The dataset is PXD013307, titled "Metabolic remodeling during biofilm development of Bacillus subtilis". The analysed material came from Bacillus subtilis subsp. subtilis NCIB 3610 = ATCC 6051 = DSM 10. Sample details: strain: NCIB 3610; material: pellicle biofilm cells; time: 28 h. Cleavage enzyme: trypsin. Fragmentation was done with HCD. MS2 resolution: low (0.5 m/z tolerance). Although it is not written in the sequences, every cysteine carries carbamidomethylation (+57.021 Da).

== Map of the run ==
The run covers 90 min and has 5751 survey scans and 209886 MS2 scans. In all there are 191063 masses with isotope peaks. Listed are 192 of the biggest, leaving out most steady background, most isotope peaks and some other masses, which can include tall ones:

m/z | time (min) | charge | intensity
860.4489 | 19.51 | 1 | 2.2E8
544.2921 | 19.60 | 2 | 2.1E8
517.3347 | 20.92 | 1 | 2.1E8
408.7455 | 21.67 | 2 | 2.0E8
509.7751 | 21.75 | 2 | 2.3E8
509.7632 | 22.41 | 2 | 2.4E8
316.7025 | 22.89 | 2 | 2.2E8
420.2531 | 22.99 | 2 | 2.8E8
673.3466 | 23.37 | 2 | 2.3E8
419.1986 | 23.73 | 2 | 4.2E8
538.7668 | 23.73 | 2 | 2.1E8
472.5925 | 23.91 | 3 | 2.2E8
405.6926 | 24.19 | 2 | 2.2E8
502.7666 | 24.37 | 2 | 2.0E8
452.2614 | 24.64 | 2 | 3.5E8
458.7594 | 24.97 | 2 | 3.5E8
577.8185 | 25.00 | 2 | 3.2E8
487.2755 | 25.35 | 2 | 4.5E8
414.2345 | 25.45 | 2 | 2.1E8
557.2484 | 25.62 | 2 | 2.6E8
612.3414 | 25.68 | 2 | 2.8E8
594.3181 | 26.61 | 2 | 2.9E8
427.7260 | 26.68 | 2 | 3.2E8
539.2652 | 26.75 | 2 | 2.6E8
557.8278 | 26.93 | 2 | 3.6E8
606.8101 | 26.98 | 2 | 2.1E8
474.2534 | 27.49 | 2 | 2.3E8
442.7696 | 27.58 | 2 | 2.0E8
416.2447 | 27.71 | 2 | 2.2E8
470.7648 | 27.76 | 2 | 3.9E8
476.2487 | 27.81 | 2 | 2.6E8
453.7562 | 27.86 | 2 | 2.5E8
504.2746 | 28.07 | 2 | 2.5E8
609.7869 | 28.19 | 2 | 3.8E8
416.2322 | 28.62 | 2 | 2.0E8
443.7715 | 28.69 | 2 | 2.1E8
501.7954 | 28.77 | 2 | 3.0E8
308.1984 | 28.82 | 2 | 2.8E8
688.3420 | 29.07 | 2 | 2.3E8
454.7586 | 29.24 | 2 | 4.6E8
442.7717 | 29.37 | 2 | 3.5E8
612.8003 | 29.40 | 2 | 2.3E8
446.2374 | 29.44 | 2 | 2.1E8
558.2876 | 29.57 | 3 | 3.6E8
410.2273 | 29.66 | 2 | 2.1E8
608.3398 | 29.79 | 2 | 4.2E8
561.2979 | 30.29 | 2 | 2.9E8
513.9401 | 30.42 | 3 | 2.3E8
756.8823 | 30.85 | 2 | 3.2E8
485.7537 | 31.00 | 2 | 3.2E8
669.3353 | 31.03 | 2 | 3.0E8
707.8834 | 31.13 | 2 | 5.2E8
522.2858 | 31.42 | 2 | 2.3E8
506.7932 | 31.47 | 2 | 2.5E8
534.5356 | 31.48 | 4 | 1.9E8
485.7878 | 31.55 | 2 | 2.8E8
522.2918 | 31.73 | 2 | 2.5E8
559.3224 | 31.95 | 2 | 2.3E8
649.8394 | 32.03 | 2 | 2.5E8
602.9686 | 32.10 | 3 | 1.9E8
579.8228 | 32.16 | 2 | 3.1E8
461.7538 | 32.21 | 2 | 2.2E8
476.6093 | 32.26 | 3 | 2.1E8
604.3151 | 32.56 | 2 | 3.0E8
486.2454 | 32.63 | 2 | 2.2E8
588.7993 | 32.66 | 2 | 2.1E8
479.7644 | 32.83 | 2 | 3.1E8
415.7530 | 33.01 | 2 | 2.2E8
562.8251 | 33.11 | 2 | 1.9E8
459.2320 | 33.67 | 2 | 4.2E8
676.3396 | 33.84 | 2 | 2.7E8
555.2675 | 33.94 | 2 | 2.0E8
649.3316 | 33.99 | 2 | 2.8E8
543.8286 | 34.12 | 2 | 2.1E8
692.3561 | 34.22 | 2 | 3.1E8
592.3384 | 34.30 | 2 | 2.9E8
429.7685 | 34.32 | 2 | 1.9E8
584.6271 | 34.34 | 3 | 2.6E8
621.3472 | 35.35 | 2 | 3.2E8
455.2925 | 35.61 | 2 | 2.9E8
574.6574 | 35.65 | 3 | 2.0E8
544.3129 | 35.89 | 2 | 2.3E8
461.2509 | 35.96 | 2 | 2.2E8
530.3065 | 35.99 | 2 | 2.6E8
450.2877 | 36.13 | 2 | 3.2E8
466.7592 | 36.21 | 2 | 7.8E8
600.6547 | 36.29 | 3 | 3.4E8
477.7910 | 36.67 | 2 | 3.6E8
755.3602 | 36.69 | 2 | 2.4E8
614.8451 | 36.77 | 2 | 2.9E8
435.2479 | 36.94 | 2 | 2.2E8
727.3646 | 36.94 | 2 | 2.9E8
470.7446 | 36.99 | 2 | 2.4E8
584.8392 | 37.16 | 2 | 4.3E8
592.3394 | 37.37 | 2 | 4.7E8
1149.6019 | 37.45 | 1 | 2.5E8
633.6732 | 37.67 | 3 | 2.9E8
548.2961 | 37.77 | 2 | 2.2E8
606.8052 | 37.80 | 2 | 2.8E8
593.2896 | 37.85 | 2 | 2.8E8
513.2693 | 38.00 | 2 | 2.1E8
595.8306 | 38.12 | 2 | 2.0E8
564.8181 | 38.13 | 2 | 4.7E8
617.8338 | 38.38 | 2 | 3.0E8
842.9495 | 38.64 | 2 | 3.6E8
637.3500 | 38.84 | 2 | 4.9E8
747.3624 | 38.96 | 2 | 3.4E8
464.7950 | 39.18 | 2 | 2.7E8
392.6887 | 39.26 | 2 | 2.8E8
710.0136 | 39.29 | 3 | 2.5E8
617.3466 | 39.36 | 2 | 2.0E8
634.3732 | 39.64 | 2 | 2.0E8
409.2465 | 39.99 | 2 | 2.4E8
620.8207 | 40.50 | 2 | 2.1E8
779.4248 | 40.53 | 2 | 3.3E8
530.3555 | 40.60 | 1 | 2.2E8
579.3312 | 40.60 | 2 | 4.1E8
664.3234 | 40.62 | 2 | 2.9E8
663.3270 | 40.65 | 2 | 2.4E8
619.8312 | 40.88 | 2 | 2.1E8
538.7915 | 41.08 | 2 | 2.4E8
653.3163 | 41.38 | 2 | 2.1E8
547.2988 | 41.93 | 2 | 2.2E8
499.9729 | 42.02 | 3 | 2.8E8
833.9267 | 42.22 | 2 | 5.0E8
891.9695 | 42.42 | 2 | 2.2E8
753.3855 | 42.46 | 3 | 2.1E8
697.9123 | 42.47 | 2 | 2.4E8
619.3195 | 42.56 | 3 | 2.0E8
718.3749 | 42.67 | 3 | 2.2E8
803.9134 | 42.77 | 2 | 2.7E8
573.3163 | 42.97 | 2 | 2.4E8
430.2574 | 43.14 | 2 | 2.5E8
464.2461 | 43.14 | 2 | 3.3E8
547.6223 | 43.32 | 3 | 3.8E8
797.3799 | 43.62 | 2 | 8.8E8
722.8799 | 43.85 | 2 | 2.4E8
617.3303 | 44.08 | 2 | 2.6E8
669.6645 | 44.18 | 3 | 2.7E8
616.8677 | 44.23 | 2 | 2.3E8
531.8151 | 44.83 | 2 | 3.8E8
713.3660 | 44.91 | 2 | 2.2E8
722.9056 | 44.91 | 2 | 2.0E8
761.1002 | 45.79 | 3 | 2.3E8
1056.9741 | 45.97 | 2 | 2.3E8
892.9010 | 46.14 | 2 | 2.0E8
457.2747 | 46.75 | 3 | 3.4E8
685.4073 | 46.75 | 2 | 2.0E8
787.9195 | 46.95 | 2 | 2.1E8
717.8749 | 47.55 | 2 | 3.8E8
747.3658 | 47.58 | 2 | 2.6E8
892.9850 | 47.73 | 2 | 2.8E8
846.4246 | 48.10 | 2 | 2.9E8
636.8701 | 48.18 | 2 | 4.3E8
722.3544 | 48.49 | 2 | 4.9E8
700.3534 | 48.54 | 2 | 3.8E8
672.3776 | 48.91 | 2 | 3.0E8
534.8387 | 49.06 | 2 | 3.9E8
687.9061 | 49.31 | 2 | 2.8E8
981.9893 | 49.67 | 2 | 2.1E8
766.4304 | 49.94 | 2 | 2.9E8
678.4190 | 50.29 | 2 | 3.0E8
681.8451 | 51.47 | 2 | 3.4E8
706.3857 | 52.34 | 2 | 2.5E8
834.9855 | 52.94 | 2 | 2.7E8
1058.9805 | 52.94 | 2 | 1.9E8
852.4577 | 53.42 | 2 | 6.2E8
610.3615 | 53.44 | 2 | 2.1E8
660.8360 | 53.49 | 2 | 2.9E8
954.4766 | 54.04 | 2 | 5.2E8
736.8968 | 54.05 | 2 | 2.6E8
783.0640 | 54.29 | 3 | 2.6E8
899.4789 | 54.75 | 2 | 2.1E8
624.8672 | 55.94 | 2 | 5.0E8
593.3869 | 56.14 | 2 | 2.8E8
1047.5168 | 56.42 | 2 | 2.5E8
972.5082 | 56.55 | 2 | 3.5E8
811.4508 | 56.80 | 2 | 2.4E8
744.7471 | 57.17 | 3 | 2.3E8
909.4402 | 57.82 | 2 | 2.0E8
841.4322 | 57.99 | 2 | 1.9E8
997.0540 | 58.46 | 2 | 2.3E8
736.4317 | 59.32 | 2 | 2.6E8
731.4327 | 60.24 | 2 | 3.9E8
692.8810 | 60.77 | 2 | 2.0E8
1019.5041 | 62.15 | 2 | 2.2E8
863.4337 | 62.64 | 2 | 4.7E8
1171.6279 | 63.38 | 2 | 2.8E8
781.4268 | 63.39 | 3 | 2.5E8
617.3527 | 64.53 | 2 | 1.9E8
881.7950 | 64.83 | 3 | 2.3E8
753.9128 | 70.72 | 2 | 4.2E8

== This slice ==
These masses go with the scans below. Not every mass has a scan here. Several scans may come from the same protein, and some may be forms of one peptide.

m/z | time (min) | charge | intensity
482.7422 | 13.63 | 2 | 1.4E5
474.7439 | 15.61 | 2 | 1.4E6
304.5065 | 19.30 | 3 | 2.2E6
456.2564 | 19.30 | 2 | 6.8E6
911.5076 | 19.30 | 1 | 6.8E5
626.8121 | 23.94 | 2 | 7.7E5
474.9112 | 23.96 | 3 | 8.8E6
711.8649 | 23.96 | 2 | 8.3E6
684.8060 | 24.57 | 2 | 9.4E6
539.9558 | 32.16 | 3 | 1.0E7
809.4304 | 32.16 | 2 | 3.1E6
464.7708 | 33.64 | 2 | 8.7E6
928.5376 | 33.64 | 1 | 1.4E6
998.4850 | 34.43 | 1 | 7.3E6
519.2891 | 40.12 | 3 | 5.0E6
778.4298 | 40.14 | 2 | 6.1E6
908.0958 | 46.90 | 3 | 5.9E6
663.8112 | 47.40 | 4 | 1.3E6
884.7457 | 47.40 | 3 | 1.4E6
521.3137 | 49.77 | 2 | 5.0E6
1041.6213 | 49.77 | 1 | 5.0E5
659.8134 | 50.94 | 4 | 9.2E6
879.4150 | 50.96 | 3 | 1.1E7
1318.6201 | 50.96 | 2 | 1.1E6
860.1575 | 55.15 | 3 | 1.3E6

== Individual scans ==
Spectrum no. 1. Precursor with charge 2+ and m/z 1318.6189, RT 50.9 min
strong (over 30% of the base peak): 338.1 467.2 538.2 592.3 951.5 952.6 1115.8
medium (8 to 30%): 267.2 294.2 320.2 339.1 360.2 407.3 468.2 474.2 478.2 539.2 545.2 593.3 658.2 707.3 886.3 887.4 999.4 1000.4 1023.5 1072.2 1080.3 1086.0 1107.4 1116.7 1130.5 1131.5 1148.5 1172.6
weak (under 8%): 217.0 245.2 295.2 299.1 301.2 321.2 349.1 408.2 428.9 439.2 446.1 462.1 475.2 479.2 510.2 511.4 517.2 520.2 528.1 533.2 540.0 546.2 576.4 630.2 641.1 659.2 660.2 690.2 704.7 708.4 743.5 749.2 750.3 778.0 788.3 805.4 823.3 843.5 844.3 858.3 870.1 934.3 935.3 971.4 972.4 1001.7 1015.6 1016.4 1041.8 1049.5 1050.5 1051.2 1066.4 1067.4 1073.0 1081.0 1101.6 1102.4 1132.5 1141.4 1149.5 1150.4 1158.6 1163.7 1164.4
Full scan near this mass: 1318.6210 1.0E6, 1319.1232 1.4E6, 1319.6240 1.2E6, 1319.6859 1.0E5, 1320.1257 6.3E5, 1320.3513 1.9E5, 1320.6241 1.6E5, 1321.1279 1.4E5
Fragment annotation:
- 294.2: y2 +FK
- 407.3: y3 +L
- 478.2: y4 +A
- 592.3: y5 +N
- 707.3: y6 +D
- 951.5: y8 +PF
- 1066.4: y9 +D
- 338.1: b3 +SLH
- 467.2: b4 +E
- 538.2: b5 +A
- 886.3: b8 +PNH
- 999.4: b9 +I
- 1130.5: b10 +M
- 1115.8: b19²⁺
- 320.2: b3-H2O
- 520.2: b5-H2O
- 439.2: a4
- 510.2: a5
- 858.3: a8
- 971.4: a9
- 468.2: b4 M+1
- 539.2: b5 M+1
- 593.3: y5 M+1
- 708.4: y6 M+1
- 887.4: b8 M+1
- 952.6: y8 M+1
Shortlist: {"SLHEAPNHIMNYYDPFDNALFK": 0.99}

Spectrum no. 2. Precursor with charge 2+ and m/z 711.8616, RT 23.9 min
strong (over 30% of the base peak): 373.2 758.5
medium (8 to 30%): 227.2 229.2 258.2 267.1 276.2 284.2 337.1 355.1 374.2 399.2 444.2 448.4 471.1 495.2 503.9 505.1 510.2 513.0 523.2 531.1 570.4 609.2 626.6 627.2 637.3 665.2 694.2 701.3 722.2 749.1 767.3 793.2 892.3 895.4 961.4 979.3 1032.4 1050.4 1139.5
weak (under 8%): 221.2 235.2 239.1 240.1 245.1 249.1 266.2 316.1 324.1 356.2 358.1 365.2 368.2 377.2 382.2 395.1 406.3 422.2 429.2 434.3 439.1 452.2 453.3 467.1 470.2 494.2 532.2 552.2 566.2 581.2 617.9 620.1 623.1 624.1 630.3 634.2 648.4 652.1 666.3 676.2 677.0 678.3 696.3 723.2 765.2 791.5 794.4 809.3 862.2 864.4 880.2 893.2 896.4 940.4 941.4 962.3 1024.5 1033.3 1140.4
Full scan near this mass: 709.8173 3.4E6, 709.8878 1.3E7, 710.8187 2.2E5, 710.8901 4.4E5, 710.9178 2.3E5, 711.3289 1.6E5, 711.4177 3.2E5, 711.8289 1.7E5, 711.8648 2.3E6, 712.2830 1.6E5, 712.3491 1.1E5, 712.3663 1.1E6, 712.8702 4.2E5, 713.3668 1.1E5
Fragment annotation:
- 276.2: y2 +EK
- 373.2: y3 +P
- 444.2: y4 +A
- 531.1: y5 +S
- 630.3: y6 +V
- 701.3: y7 +A
- 758.5: y8 +G
- 895.4: y9 +H
- 448.4: y9²⁺
- 1024.5: y10 +E
- 513.0: y10²⁺
- 1139.5: y11 +D
- 570.4: y11²⁺
- 284.2: b3 +AVL
- 399.2: b4 +D
- 665.2: b6 +EH
- 722.2: b7 +G
- 793.2: b8 +A
- 892.3: b9 +V
- 979.3: b10 +S
- 1050.4: b11 +A
- 355.1: y3-H2O
- 266.2: b3-H2O
- 510.2: b5-H2O
- 961.4: b10-H2O
- 1032.4: b11-H2O
- 637.3: a6
- 374.2: y3 M+1
- 532.2: y5 M+1
- 666.3: b6 M+1
- 723.2: b7 M+1
- 794.4: b8 M+1
- 893.2: b9 M+1
- 896.4: y9 M+1
- 962.3: b10-H2O M+1
- 1033.3: b11-H2O M+1
- 1140.4: y11 M+1
Shortlist: {"AVLDEHGAVSAPEK": 0.90}

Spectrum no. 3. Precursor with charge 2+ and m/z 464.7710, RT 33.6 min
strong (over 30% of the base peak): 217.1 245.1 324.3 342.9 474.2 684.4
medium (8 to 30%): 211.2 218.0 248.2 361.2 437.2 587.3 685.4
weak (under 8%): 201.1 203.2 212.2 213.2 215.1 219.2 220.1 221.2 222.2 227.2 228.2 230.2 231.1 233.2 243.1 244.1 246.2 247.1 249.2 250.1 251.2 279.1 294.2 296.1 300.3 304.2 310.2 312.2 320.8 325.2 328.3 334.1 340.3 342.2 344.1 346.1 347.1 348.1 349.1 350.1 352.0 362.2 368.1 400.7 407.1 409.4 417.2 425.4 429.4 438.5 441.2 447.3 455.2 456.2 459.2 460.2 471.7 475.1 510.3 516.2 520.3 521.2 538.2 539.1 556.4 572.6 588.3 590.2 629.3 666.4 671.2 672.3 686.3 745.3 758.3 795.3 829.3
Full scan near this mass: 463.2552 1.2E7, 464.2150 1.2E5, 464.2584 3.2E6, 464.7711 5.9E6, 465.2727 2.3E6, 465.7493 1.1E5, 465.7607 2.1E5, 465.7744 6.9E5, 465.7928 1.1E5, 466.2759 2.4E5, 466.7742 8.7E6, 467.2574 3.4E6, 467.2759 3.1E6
Fragment annotation:
- 248.2: y2 +TK
- 361.2: y3 +L
- 474.2: y4 +I
- 587.3: y5 +I
- 684.4: y6 +P
- 342.9: y6²⁺
- 245.1: b2 +DE
- 342.2: b3 +P
- 230.2: y2-H2O
- 666.4: y6-H2O
- 227.2: b2-H2O
- 324.3: b3-H2O
- 437.2: b4-H2O
- 217.1: a2
- 362.2: y3 M+1
- 475.1: y4 M+1
- 588.3: y5 M+1
- 685.4: y6 M+1
Shortlist: {"DEPIILTK": 0.95}

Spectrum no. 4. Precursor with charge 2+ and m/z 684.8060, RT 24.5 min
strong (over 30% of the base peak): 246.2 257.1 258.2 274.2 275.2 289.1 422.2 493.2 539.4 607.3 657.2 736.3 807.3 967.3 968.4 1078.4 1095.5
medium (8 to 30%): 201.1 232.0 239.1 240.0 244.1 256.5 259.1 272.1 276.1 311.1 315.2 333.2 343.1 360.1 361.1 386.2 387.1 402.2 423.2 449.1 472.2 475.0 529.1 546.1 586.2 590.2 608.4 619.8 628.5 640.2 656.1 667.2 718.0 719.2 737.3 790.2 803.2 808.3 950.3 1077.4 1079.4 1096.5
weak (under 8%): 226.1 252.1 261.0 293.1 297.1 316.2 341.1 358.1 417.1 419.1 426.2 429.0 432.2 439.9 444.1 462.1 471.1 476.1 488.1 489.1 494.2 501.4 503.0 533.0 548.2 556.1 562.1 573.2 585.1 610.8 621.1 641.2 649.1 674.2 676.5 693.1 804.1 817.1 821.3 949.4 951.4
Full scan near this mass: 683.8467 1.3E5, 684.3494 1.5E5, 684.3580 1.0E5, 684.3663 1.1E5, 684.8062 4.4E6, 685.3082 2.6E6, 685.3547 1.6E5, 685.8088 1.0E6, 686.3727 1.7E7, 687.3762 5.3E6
Fragment annotation:
- 422.2: y3 +FQK
- 493.2: y4 +A
- 607.3: y5 +N
- 736.3: y6 +E
- 807.3: y7 +A
- 967.3: y8 +C
- 1095.5: y9 +Q
- 548.2: y9²⁺
- 628.5: y10²⁺ +C
- 274.2: b2 +LC
- 402.2: b3 +Q
- 562.1: b4 +C
- 257.1: y2-H2O
- 590.2: y5-NH3
- 949.4: y8-H2O
- 950.3: y8-NH3
- 246.2: a2
- 1077.4: y9-H2O or b9-NH3
- 423.2: y3 M+1
- 494.2: y4 M+1
- 608.4: y5 M+1
- 737.3: y6 M+1
- 808.3: y7 M+1
- 951.4: y8-NH3 M+1
- 968.4: y8 M+1
- 1096.5: y9 M+1
Shortlist: {"LCQCAENAFQK": 0.99}

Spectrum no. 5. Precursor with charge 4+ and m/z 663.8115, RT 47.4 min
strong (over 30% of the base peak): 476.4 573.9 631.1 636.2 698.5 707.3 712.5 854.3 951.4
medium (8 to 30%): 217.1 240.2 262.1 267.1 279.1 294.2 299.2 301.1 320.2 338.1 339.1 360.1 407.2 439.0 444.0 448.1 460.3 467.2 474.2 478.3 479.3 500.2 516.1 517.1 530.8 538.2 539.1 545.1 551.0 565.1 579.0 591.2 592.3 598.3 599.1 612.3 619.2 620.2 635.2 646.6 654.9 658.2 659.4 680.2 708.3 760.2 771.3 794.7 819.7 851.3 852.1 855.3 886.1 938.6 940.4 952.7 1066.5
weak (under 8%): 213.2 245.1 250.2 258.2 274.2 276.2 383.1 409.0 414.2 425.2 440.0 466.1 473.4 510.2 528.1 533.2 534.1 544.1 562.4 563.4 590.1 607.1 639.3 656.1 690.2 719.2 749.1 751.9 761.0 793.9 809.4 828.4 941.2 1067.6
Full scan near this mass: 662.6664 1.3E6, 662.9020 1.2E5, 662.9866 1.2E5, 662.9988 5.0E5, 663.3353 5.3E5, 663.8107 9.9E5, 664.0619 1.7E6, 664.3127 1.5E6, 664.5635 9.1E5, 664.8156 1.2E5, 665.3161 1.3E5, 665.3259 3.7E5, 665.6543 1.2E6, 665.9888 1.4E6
Against scan 1, this peptide measures about 15.99 Da heavier. The peaks in common include scan 1's b5, y2, y3, y4, y5, y6, y8 and y9.
Fragment annotation:
- 294.2: y2 +FK
- 407.2: y3 +L
- 478.3: y4 +A
- 592.3: y5 +N
- 707.3: y6 +D
- 854.3: y7 +F
- 951.4: y8 +P
- 476.4: y8²⁺
- 1066.5: y9 +D
- 952.7: y15²⁺
- 338.1: b3 +SLH
- 467.2: b4 +E
- 538.2: b5 +A
- 635.2: b6 +P
- 500.2: b9²⁺ +NHI
- 573.9: b10²⁺ +M(+15.99)
- 631.1: b11²⁺ +N
- 712.5: b12²⁺ +Y
- 793.9: b13²⁺ +Y
- 851.3: b14²⁺ +D
- 276.2: y2-H2O
- 510.2: a5
- 539.1: b5 M+1
- 708.3: y6 M+1
- 855.3: y7 M+1
- 1067.6: y9 M+1
Shortlist: {"SLHEAPNHIM(+15.99)NYYDPFDNALFK": 0.99}

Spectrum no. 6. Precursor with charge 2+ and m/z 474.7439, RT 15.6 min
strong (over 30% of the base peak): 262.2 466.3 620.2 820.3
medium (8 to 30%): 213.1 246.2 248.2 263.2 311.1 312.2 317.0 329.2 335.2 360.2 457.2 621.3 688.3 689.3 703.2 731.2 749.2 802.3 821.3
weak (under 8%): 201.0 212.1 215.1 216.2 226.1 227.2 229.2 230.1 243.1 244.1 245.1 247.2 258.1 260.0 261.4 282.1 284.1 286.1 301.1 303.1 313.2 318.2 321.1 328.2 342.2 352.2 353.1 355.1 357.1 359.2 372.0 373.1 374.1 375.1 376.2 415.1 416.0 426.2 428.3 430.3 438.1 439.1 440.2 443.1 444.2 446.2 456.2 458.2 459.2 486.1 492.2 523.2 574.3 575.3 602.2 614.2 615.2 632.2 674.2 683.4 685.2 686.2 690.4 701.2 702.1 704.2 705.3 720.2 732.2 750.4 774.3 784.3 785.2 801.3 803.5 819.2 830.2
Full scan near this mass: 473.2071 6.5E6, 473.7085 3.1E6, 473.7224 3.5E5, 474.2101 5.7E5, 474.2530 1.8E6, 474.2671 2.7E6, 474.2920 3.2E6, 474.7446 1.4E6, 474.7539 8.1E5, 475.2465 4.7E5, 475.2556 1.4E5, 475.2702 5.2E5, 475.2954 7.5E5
Fragment annotation:
- 248.2: y2 +TK
- 335.2: y3 +S
- 262.2: y5²⁺ +GM
- 620.2: y6 +P
- 749.2: y7 +E
- 820.3: y8 +A
- 329.2: b3 +KAE
- 426.2: b4 +P
- 614.2: b6 +GM
- 802.3: b8 +ST
- 311.1: b3-H2O
- 615.2: b6 M+1
- 621.3: y6 M+1
- 750.4: y7 M+1
- 803.5: b8 M+1
- 821.3: y8 M+1
Shortlist: {"KAEPGMSTK": 0.99}

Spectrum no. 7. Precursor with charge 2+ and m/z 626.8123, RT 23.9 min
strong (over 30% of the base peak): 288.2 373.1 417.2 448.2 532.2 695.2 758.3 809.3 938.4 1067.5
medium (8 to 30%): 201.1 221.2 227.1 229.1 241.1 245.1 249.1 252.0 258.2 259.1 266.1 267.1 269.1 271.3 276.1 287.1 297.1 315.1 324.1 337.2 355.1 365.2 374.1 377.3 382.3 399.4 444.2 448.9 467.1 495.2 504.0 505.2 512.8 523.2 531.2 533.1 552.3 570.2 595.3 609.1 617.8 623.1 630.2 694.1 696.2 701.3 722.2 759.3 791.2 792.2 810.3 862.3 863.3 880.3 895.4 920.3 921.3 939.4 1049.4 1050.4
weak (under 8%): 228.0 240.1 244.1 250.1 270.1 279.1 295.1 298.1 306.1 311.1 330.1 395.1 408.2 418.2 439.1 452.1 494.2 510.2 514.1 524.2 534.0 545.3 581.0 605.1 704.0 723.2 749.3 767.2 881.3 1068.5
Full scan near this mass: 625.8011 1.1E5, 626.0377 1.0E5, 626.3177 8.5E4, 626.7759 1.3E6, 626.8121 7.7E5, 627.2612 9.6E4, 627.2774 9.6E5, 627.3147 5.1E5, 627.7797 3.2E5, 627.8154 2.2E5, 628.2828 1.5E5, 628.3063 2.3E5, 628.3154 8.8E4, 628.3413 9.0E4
Compared with scan 2, this peptide measures about 170.10 Da lighter. The two peak together, so the shorter may have broken off the longer in the ion source. Recurring here: that scan's y5, y6, y7, y8, y9, y9²⁺, y10²⁺ and y11²⁺. Moved by the same mass: that scan's b4 to 229.1 (b2 here), b6 to 495.2 (b4 here), b7 to 552.3 (b5 here), b8 to 623.1 (b6 here), b9 to 722.2 (b7 here).
Fragment annotation:
- 276.1: y2 +EK
- 373.1: y3 +P
- 444.2: y4 +A
- 531.2: y5 +S
- 630.2: y6 +V
- 701.3: y7 +A
- 758.3: y8 +G
- 895.4: y9 +H
- 448.2: y9²⁺
- 512.8: y10²⁺ +E
- 570.2: y11²⁺ +D
- 229.1: b2 +LD
- 495.2: b4 +EH
- 552.3: b5 +G
- 623.1: b6 +A
- 722.2: b7 +V
- 809.3: b8 +S
- 880.3: b9 +A
- 355.1: y3-H2O
- 514.1: y5-NH3
- 605.1: b6-H2O
- 791.2: b8-H2O
- 862.3: b9-H2O
- 201.1: a2
- 330.1: a3
- 467.1: a4
- 617.8: precursor-H2O²⁺
- 374.1: y3 M+1
- 723.2: b7 M+1
- 759.3: y8 M+1
- 792.2: b8-H2O M+1
- 810.3: b8 M+1
- 863.3: b9-H2O M+1
- 881.3: b9 M+1
Shortlist: {"LDEHGAVSAPEK": 0.99}

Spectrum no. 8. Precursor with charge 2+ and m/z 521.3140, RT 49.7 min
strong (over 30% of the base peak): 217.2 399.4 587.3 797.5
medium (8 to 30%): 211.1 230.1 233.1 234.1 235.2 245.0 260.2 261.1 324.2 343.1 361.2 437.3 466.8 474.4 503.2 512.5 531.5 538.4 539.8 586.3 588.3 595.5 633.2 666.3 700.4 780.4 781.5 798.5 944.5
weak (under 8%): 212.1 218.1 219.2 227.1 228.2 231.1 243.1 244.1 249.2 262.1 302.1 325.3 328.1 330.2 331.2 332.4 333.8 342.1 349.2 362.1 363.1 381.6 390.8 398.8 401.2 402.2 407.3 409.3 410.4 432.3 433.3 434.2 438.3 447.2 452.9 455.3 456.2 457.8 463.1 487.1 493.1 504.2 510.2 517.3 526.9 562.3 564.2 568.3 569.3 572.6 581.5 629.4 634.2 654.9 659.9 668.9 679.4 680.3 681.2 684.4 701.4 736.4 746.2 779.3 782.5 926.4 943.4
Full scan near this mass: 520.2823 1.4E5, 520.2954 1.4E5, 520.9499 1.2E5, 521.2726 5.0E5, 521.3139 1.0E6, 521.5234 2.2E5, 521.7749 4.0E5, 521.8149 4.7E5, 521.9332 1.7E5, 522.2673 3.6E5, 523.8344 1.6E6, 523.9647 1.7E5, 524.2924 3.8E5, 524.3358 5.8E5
Relative to scan 3, the neutral mass is about 113.09 Da heavier. The peaks in common include that scan's b2 and b3. Moved by the same mass: scan 3's y2 to 361.2 (y3 here), y3 to 474.4 (y4 here), y4 to 587.3 (y5 here), y5 to 700.4 (y6 here), y6 to 797.5 (y7 here).
Fragment annotation:
- 260.2: y2 +KL
- 361.2: y3 +T
- 474.4: y4 +L
- 587.3: y5 +I
- 700.4: y6 +I
- 797.5: y7 +P
- 399.4: y7²⁺
- 245.0: b2 +DE
- 342.1: b3 +P
- 568.3: b5 +II
- 243.1: y2-NH3
- 227.1: b2-H2O
- 217.2: a2
- 512.5: precursor-H2O²⁺
- 588.3: y5 M+1
- 701.4: y6 M+1
- 798.5: y7 M+1
Shortlist: {"DEPIILTKL": 0.99}

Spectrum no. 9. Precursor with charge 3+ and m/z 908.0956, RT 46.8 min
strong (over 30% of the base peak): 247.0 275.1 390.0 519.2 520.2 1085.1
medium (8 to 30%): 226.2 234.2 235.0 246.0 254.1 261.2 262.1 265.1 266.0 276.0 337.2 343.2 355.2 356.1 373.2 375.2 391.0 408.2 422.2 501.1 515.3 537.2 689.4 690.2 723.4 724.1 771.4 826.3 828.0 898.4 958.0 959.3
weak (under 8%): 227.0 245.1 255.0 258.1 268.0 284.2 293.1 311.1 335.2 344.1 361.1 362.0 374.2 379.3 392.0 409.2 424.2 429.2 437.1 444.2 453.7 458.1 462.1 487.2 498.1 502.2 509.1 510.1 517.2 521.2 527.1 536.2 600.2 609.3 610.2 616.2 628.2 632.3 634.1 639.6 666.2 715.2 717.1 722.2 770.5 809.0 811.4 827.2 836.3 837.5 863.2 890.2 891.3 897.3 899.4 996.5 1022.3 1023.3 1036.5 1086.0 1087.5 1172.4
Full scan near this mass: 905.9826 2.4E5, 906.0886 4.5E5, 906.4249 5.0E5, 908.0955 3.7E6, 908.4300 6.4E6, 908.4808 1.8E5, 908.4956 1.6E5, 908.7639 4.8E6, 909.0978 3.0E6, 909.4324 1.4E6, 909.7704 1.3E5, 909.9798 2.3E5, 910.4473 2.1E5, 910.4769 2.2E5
Fragment annotation:
- 234.2: y2 +SK
- 335.2: y3 +T
- 422.2: y4 +S
- 519.2: y5 +P
- 632.3: y6 +I
- 689.4: y7 +G
- 826.3: y8 +H
- 996.5: y10 +VA
- 958.0: y18²⁺
- 723.4: y21³⁺ +PGV
- 293.1: b2 +EY
- 408.2: b3 +D
- 898.4: y17-H2O²⁺
- 275.1: b2-H2O
- 390.0: b3-H2O
- 537.2: b4-H2O
- 265.1: a2
- 391.0: b3-H2O M+1
- 409.2: b3 M+1
- 520.2: y5 M+1
- 690.2: y7 M+1
- 827.2: y8 M+1
Shortlist: {"EYDFPGVTCISVNDEVAHGIPSTSK": 0.99}

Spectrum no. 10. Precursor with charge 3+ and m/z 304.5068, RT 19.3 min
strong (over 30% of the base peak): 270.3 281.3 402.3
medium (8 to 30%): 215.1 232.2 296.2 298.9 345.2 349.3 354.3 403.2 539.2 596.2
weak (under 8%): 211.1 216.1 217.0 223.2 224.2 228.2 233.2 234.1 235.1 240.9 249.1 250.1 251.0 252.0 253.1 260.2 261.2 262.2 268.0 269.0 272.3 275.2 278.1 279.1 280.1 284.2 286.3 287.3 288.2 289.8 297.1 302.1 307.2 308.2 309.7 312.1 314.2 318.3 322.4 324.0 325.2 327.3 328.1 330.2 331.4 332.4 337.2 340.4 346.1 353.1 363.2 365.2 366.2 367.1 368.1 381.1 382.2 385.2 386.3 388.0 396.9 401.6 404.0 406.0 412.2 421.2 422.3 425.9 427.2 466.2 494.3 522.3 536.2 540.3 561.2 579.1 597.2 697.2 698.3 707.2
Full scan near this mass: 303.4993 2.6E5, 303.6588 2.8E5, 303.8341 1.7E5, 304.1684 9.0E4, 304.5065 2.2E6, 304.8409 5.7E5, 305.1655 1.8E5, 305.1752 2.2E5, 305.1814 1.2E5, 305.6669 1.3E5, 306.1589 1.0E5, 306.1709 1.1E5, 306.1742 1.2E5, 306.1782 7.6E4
Fragment annotation:
- 232.2: y2 +GR
- 345.2: y3 +I
- 402.3: y4 +G
- 539.2: y5 +H
- 270.3: y5²⁺
- 596.2: y6 +G
- 697.2: y7 +T
- 349.3: y7²⁺
- 215.1: b2 +TL
- 284.2: b6²⁺
- 403.2: y4 M+1
- 540.3: y5 M+1
- 597.2: y6 M+1
- 698.3: y7 M+1
Shortlist: {"TLTGHGIGR": 0.99}

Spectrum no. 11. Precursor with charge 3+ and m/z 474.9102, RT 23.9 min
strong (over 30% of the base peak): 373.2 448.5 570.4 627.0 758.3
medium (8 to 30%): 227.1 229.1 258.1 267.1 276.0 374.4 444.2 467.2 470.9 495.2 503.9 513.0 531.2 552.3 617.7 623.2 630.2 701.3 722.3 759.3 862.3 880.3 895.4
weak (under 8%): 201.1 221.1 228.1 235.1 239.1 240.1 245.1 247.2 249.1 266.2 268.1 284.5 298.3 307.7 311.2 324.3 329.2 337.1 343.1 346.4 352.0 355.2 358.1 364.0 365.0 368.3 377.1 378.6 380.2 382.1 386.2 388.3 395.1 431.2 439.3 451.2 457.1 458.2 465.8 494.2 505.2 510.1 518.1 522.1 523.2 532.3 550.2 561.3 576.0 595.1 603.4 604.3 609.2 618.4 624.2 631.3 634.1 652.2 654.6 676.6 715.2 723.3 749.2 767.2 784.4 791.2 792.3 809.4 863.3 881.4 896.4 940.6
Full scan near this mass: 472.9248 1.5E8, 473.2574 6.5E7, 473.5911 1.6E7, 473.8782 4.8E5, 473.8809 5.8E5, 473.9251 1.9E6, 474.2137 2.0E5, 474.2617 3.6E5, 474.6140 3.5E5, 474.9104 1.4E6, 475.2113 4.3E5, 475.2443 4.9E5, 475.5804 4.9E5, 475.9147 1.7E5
Same neutral mass as scan 2, in a different charge state and at about the same time. Shared peaks include that scan's y5, y6, y7, y8, y9, y9²⁺, y10²⁺ and y11²⁺.
Fragment annotation:
- 276.0: y2 +EK
- 373.2: y3 +P
- 444.2: y4 +A
- 531.2: y5 +S
- 630.2: y6 +V
- 701.3: y7 +A
- 758.3: y8 +G
- 895.4: y9 +H
- 448.5: y9²⁺
- 513.0: y10²⁺ +E
- 570.4: y11²⁺ +D
- 627.0: y12²⁺ +L
- 722.3: b7
- 258.1: y2-H2O
- 355.2: y3-H2O
- 617.7: y12-H2O²⁺
- 532.3: y5 M+1
- 631.3: y6 M+1
- 723.3: b7 M+1
- 759.3: y8 M+1
- 896.4: y9 M+1
Shortlist: {"AVLDEHGAVSAPEK": 0.90}

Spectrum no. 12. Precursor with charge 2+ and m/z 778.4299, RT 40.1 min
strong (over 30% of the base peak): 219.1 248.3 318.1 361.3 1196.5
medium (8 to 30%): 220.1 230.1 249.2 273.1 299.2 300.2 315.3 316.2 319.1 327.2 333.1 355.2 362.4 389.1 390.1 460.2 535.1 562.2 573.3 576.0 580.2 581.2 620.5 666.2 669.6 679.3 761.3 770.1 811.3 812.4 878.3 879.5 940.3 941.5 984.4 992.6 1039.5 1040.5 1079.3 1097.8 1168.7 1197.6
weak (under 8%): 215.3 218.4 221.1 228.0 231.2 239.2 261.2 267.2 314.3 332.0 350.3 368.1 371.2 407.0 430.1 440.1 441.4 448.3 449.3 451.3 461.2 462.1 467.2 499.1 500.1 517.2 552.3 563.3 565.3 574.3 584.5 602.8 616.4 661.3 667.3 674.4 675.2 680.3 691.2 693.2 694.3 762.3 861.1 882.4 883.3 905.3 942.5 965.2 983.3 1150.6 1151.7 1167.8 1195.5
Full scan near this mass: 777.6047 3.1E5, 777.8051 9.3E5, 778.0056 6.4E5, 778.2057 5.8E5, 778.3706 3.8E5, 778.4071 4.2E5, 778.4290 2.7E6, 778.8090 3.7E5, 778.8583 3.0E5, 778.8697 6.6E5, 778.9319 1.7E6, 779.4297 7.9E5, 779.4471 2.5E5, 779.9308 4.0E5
Fragment annotation:
- 248.3: y2 +TK
- 361.3: y3 +I
- 460.2: y4 +V
- 573.3: y5 +I
- 674.4: y6 +T
- 811.3: y7 +H
- 940.3: y8 +E
- 1039.5: y9 +V
- 669.6: y12²⁺ +VAQ
- 219.1: b2 +SM
- 318.1: b3 +V
- 389.1: b4 +A
- 517.2: b5 +Q
- 616.4: b6 +V
- 882.4: b8 +EH
- 1195.5: b11 +TIV
- 230.1: y2-H2O
- 1150.6: y10-NH3
- 371.2: b4-H2O
- 499.1: b5-H2O
- 461.2: y4 M+1
Shortlist: {"SMVAQVEHTIVITK": 0.99}

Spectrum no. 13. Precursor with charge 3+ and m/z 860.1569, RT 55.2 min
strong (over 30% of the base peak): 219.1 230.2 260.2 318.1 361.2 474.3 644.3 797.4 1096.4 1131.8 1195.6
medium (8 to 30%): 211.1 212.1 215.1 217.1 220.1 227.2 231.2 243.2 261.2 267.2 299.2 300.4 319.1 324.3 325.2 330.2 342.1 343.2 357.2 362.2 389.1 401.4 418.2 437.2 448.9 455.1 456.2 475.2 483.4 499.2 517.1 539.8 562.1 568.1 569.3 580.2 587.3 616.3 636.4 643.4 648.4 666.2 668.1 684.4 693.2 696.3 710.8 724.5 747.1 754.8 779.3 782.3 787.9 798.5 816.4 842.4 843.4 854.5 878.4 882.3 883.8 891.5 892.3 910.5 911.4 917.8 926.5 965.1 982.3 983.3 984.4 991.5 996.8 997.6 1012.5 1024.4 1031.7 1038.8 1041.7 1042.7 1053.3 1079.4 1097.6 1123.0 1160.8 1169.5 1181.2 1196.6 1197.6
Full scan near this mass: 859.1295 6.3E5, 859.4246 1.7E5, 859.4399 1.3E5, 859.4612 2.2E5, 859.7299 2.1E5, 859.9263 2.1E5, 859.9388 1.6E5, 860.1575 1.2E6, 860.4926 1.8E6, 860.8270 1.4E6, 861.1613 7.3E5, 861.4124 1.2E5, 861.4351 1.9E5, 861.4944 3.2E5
Against scan 12, the neutral mass is about 1022.60 Da heavier. Recurring here: that scan's b2, b3, b4, b5, b6, b8 and b11.
Fragment annotation:
- 260.2: y2 +KL
- 361.2: y3 +T
- 474.3: y4 +L
- 587.3: y5 +I
- 797.4: y7 +PI
- 926.5: y8 +E
- 1041.7: y9 +D
- 1169.5: y10 +K
- 917.8: y16²⁺
- 982.3: y17²⁺ +E
- 1031.7: y18²⁺ +V
- 219.1: b2 +SM
- 318.1: b3 +V
- 389.1: b4 +A
- 517.1: b5 +Q
- 616.3: b6 +V
- 882.3: b8 +EH
- 983.3: b9 +T
- 1096.4: b10 +I
- 1195.6: b11 +V
- 891.5: b16²⁺
- 996.8: b18²⁺ +PI
- 1053.3: b19²⁺ +I
- 499.2: b5-H2O
- 362.2: y3 M+1
- 475.2: y4 M+1
- 984.4: b9 M+1
- 1196.6: b11 M+1
Shortlist: {"SMVAQVEHTIVITKDEPIILTKL": 0.99}

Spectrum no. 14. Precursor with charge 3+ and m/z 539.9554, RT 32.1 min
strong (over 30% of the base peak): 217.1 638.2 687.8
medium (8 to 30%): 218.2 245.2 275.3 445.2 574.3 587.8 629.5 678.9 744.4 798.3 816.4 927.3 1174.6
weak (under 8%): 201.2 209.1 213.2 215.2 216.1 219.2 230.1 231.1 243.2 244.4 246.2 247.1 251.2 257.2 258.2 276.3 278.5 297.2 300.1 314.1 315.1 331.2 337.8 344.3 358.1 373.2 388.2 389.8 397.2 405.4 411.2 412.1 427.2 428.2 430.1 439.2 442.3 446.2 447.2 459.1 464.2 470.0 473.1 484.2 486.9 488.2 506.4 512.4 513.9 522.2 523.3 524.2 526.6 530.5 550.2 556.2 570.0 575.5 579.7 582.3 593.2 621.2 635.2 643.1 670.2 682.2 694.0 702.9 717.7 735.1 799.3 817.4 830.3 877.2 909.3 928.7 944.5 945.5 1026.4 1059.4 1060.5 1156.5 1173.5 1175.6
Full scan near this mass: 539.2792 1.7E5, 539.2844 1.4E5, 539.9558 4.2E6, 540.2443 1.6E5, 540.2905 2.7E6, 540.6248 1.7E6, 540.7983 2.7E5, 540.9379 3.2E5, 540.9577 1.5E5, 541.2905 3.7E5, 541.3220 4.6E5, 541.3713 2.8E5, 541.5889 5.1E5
Fragment annotation:
- 275.3: y2 +KK
- 388.2: y3 +L
- 574.3: y5 +EG
- 816.4: y7 +EL
- 944.5: y8 +Q
- 1059.4: y9 +D
- 638.2: y11²⁺ +TN
- 687.8: y12²⁺ +V
- 744.4: y13²⁺ +I
- 245.2: b2 +MI
- 257.2: y2-H2O
- 258.2: y2-NH3
- 798.3: y7-H2O
- 629.5: y11-NH3²⁺
- 217.1: a2
- 445.2: y4 or b4
- 678.9: y12-NH3²⁺ or y12-H2O²⁺
- 799.3: y7-H2O M+1
- 817.4: y7 M+1
- 945.5: y8 M+1
Shortlist: {"MIVTNDQELEGLKK": 0.99}

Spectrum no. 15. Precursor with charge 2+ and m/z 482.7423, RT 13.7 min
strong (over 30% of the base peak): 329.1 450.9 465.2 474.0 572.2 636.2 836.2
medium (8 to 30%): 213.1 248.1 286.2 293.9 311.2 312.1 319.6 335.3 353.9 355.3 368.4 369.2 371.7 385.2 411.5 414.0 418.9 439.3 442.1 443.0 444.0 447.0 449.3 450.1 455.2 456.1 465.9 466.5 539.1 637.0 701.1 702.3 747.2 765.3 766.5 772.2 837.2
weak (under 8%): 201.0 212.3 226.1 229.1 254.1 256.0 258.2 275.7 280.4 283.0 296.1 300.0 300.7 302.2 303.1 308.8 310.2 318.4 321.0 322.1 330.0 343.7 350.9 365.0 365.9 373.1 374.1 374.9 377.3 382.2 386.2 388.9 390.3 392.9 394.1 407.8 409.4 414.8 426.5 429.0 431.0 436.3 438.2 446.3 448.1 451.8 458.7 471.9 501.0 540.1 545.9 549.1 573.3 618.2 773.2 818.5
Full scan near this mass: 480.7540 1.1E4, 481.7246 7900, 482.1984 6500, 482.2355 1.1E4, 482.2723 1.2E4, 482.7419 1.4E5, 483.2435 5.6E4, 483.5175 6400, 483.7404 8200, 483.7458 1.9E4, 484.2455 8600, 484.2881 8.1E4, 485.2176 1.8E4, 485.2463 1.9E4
Relative to scan 6, the neutral mass is about 16.00 Da heavier. Recurring here: that scan's b3 and y2. Shifted by that mass: that scan's y6 to 636.2, y7 to 765.3, y8 to 836.2.
Fragment annotation:
- 248.1: y2 +TK
- 539.1: y5 +GM(+15.99)S
- 636.2: y6 +P
- 765.3: y7 +E
- 836.2: y8 +A
- 329.1: b3 +KAE
- 618.2: y6-H2O
- 465.2: b5-H2O
- 474.0: precursor-H2O²⁺
- 637.0: y6 M+1
- 766.5: y7 M+1
- 837.2: y8 M+1
Shortlist: {"KAEPGM(+15.99)STK": 0.99}

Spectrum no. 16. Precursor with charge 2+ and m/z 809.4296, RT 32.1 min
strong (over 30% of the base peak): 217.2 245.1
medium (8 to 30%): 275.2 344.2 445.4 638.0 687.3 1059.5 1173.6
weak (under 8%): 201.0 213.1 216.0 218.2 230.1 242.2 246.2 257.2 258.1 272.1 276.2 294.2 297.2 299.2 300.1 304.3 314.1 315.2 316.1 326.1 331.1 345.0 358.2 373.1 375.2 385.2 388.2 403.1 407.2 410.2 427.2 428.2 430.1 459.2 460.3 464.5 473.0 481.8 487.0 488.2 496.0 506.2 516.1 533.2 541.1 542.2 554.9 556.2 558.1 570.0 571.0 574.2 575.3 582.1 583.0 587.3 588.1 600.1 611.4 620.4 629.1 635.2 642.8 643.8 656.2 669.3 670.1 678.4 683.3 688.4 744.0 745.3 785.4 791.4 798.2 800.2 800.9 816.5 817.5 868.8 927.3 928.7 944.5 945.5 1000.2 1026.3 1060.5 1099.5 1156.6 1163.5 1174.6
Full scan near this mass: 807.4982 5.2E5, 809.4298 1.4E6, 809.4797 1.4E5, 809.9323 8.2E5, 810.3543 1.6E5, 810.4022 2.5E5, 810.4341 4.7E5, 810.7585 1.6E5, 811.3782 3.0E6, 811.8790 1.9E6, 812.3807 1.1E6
The same neutral mass as scan 14, in a different charge state and at about the same time. The peaks in common include scan 14's b2, y2, y3, y5, y7, y8, y9 and y11²⁺.
Fragment annotation:
- 275.2: y2 +KK
- 388.2: y3 +L
- 574.2: y5 +EG
- 816.5: y7 +EL
- 944.5: y8 +Q
- 1059.5: y9 +D
- 638.0: y11²⁺ +TN
- 245.1: b2 +MI
- 344.2: b3 +V
- 257.2: y2-H2O
- 258.1: y2-NH3
- 556.2: y5-H2O
- 217.2: a2
- 445.4: y4 or b4
- 687.3: y6 or y12²⁺
- 1173.6: y10 or b10
- 575.3: y5 M+1
- 817.5: y7 M+1
- 945.5: y8 M+1
- 1060.5: y9 M+1
Shortlist: {"MIVTNDQELEGLKK": 0.99}

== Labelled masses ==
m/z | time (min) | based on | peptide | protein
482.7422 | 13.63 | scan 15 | KAEPGM(+15.99)STK | mapB
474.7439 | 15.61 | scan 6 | KAEPGMSTK | mapB
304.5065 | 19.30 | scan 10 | TLTGHGIGR | mapB
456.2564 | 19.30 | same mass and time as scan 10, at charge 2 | TLTGHGIGR | mapB
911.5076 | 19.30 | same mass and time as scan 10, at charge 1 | TLTGHGIGR | mapB
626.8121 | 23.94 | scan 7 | LDEHGAVSAPEK | mapB
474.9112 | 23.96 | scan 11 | AVLDEHGAVSAPEK | mapB
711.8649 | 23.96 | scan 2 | AVLDEHGAVSAPEK | mapB
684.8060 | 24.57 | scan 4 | LCQCAENAFQK | mapB
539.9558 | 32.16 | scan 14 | MIVTNDQELEGLKK | mapB
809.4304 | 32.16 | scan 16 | MIVTNDQELEGLKK | mapB
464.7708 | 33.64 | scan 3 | DEPIILTK | mapB
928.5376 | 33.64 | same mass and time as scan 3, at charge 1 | DEPIILTK | mapB
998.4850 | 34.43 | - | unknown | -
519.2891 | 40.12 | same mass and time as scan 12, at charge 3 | SMVAQVEHTIVITK | mapB
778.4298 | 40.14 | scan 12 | SMVAQVEHTIVITK | mapB
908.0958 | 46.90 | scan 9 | EYDFPGVTCISVNDEVAHGIPSTSK | mapB
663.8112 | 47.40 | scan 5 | SLHEAPNHIM(+15.99)NYYDPFDNALFK | mapB
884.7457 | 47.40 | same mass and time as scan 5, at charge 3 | SLHEAPNHIM(+15.99)NYYDPFDNALFK | mapB
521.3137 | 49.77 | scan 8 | DEPIILTKL | mapB
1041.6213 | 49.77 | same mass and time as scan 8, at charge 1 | DEPIILTKL | mapB
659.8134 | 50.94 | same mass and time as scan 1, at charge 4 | SLHEAPNHIMNYYDPFDNALFK | mapB
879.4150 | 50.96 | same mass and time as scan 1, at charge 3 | SLHEAPNHIMNYYDPFDNALFK | mapB
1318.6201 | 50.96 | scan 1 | SLHEAPNHIMNYYDPFDNALFK | mapB
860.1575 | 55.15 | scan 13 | SMVAQVEHTIVITKDEPIILTKL | mapB

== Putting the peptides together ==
- Scans 1, 2, 3, 4, 5, 6, 7, 8, 9, 10, 11, 12, 13, 14, 15 and 16: 12 peptides of Methionine aminopeptidase 2 (mapB, O34484). These scans cover residues 1-14, 29-37, 45-83, 122-132, 164-194 and 227-249 of its 249 residues.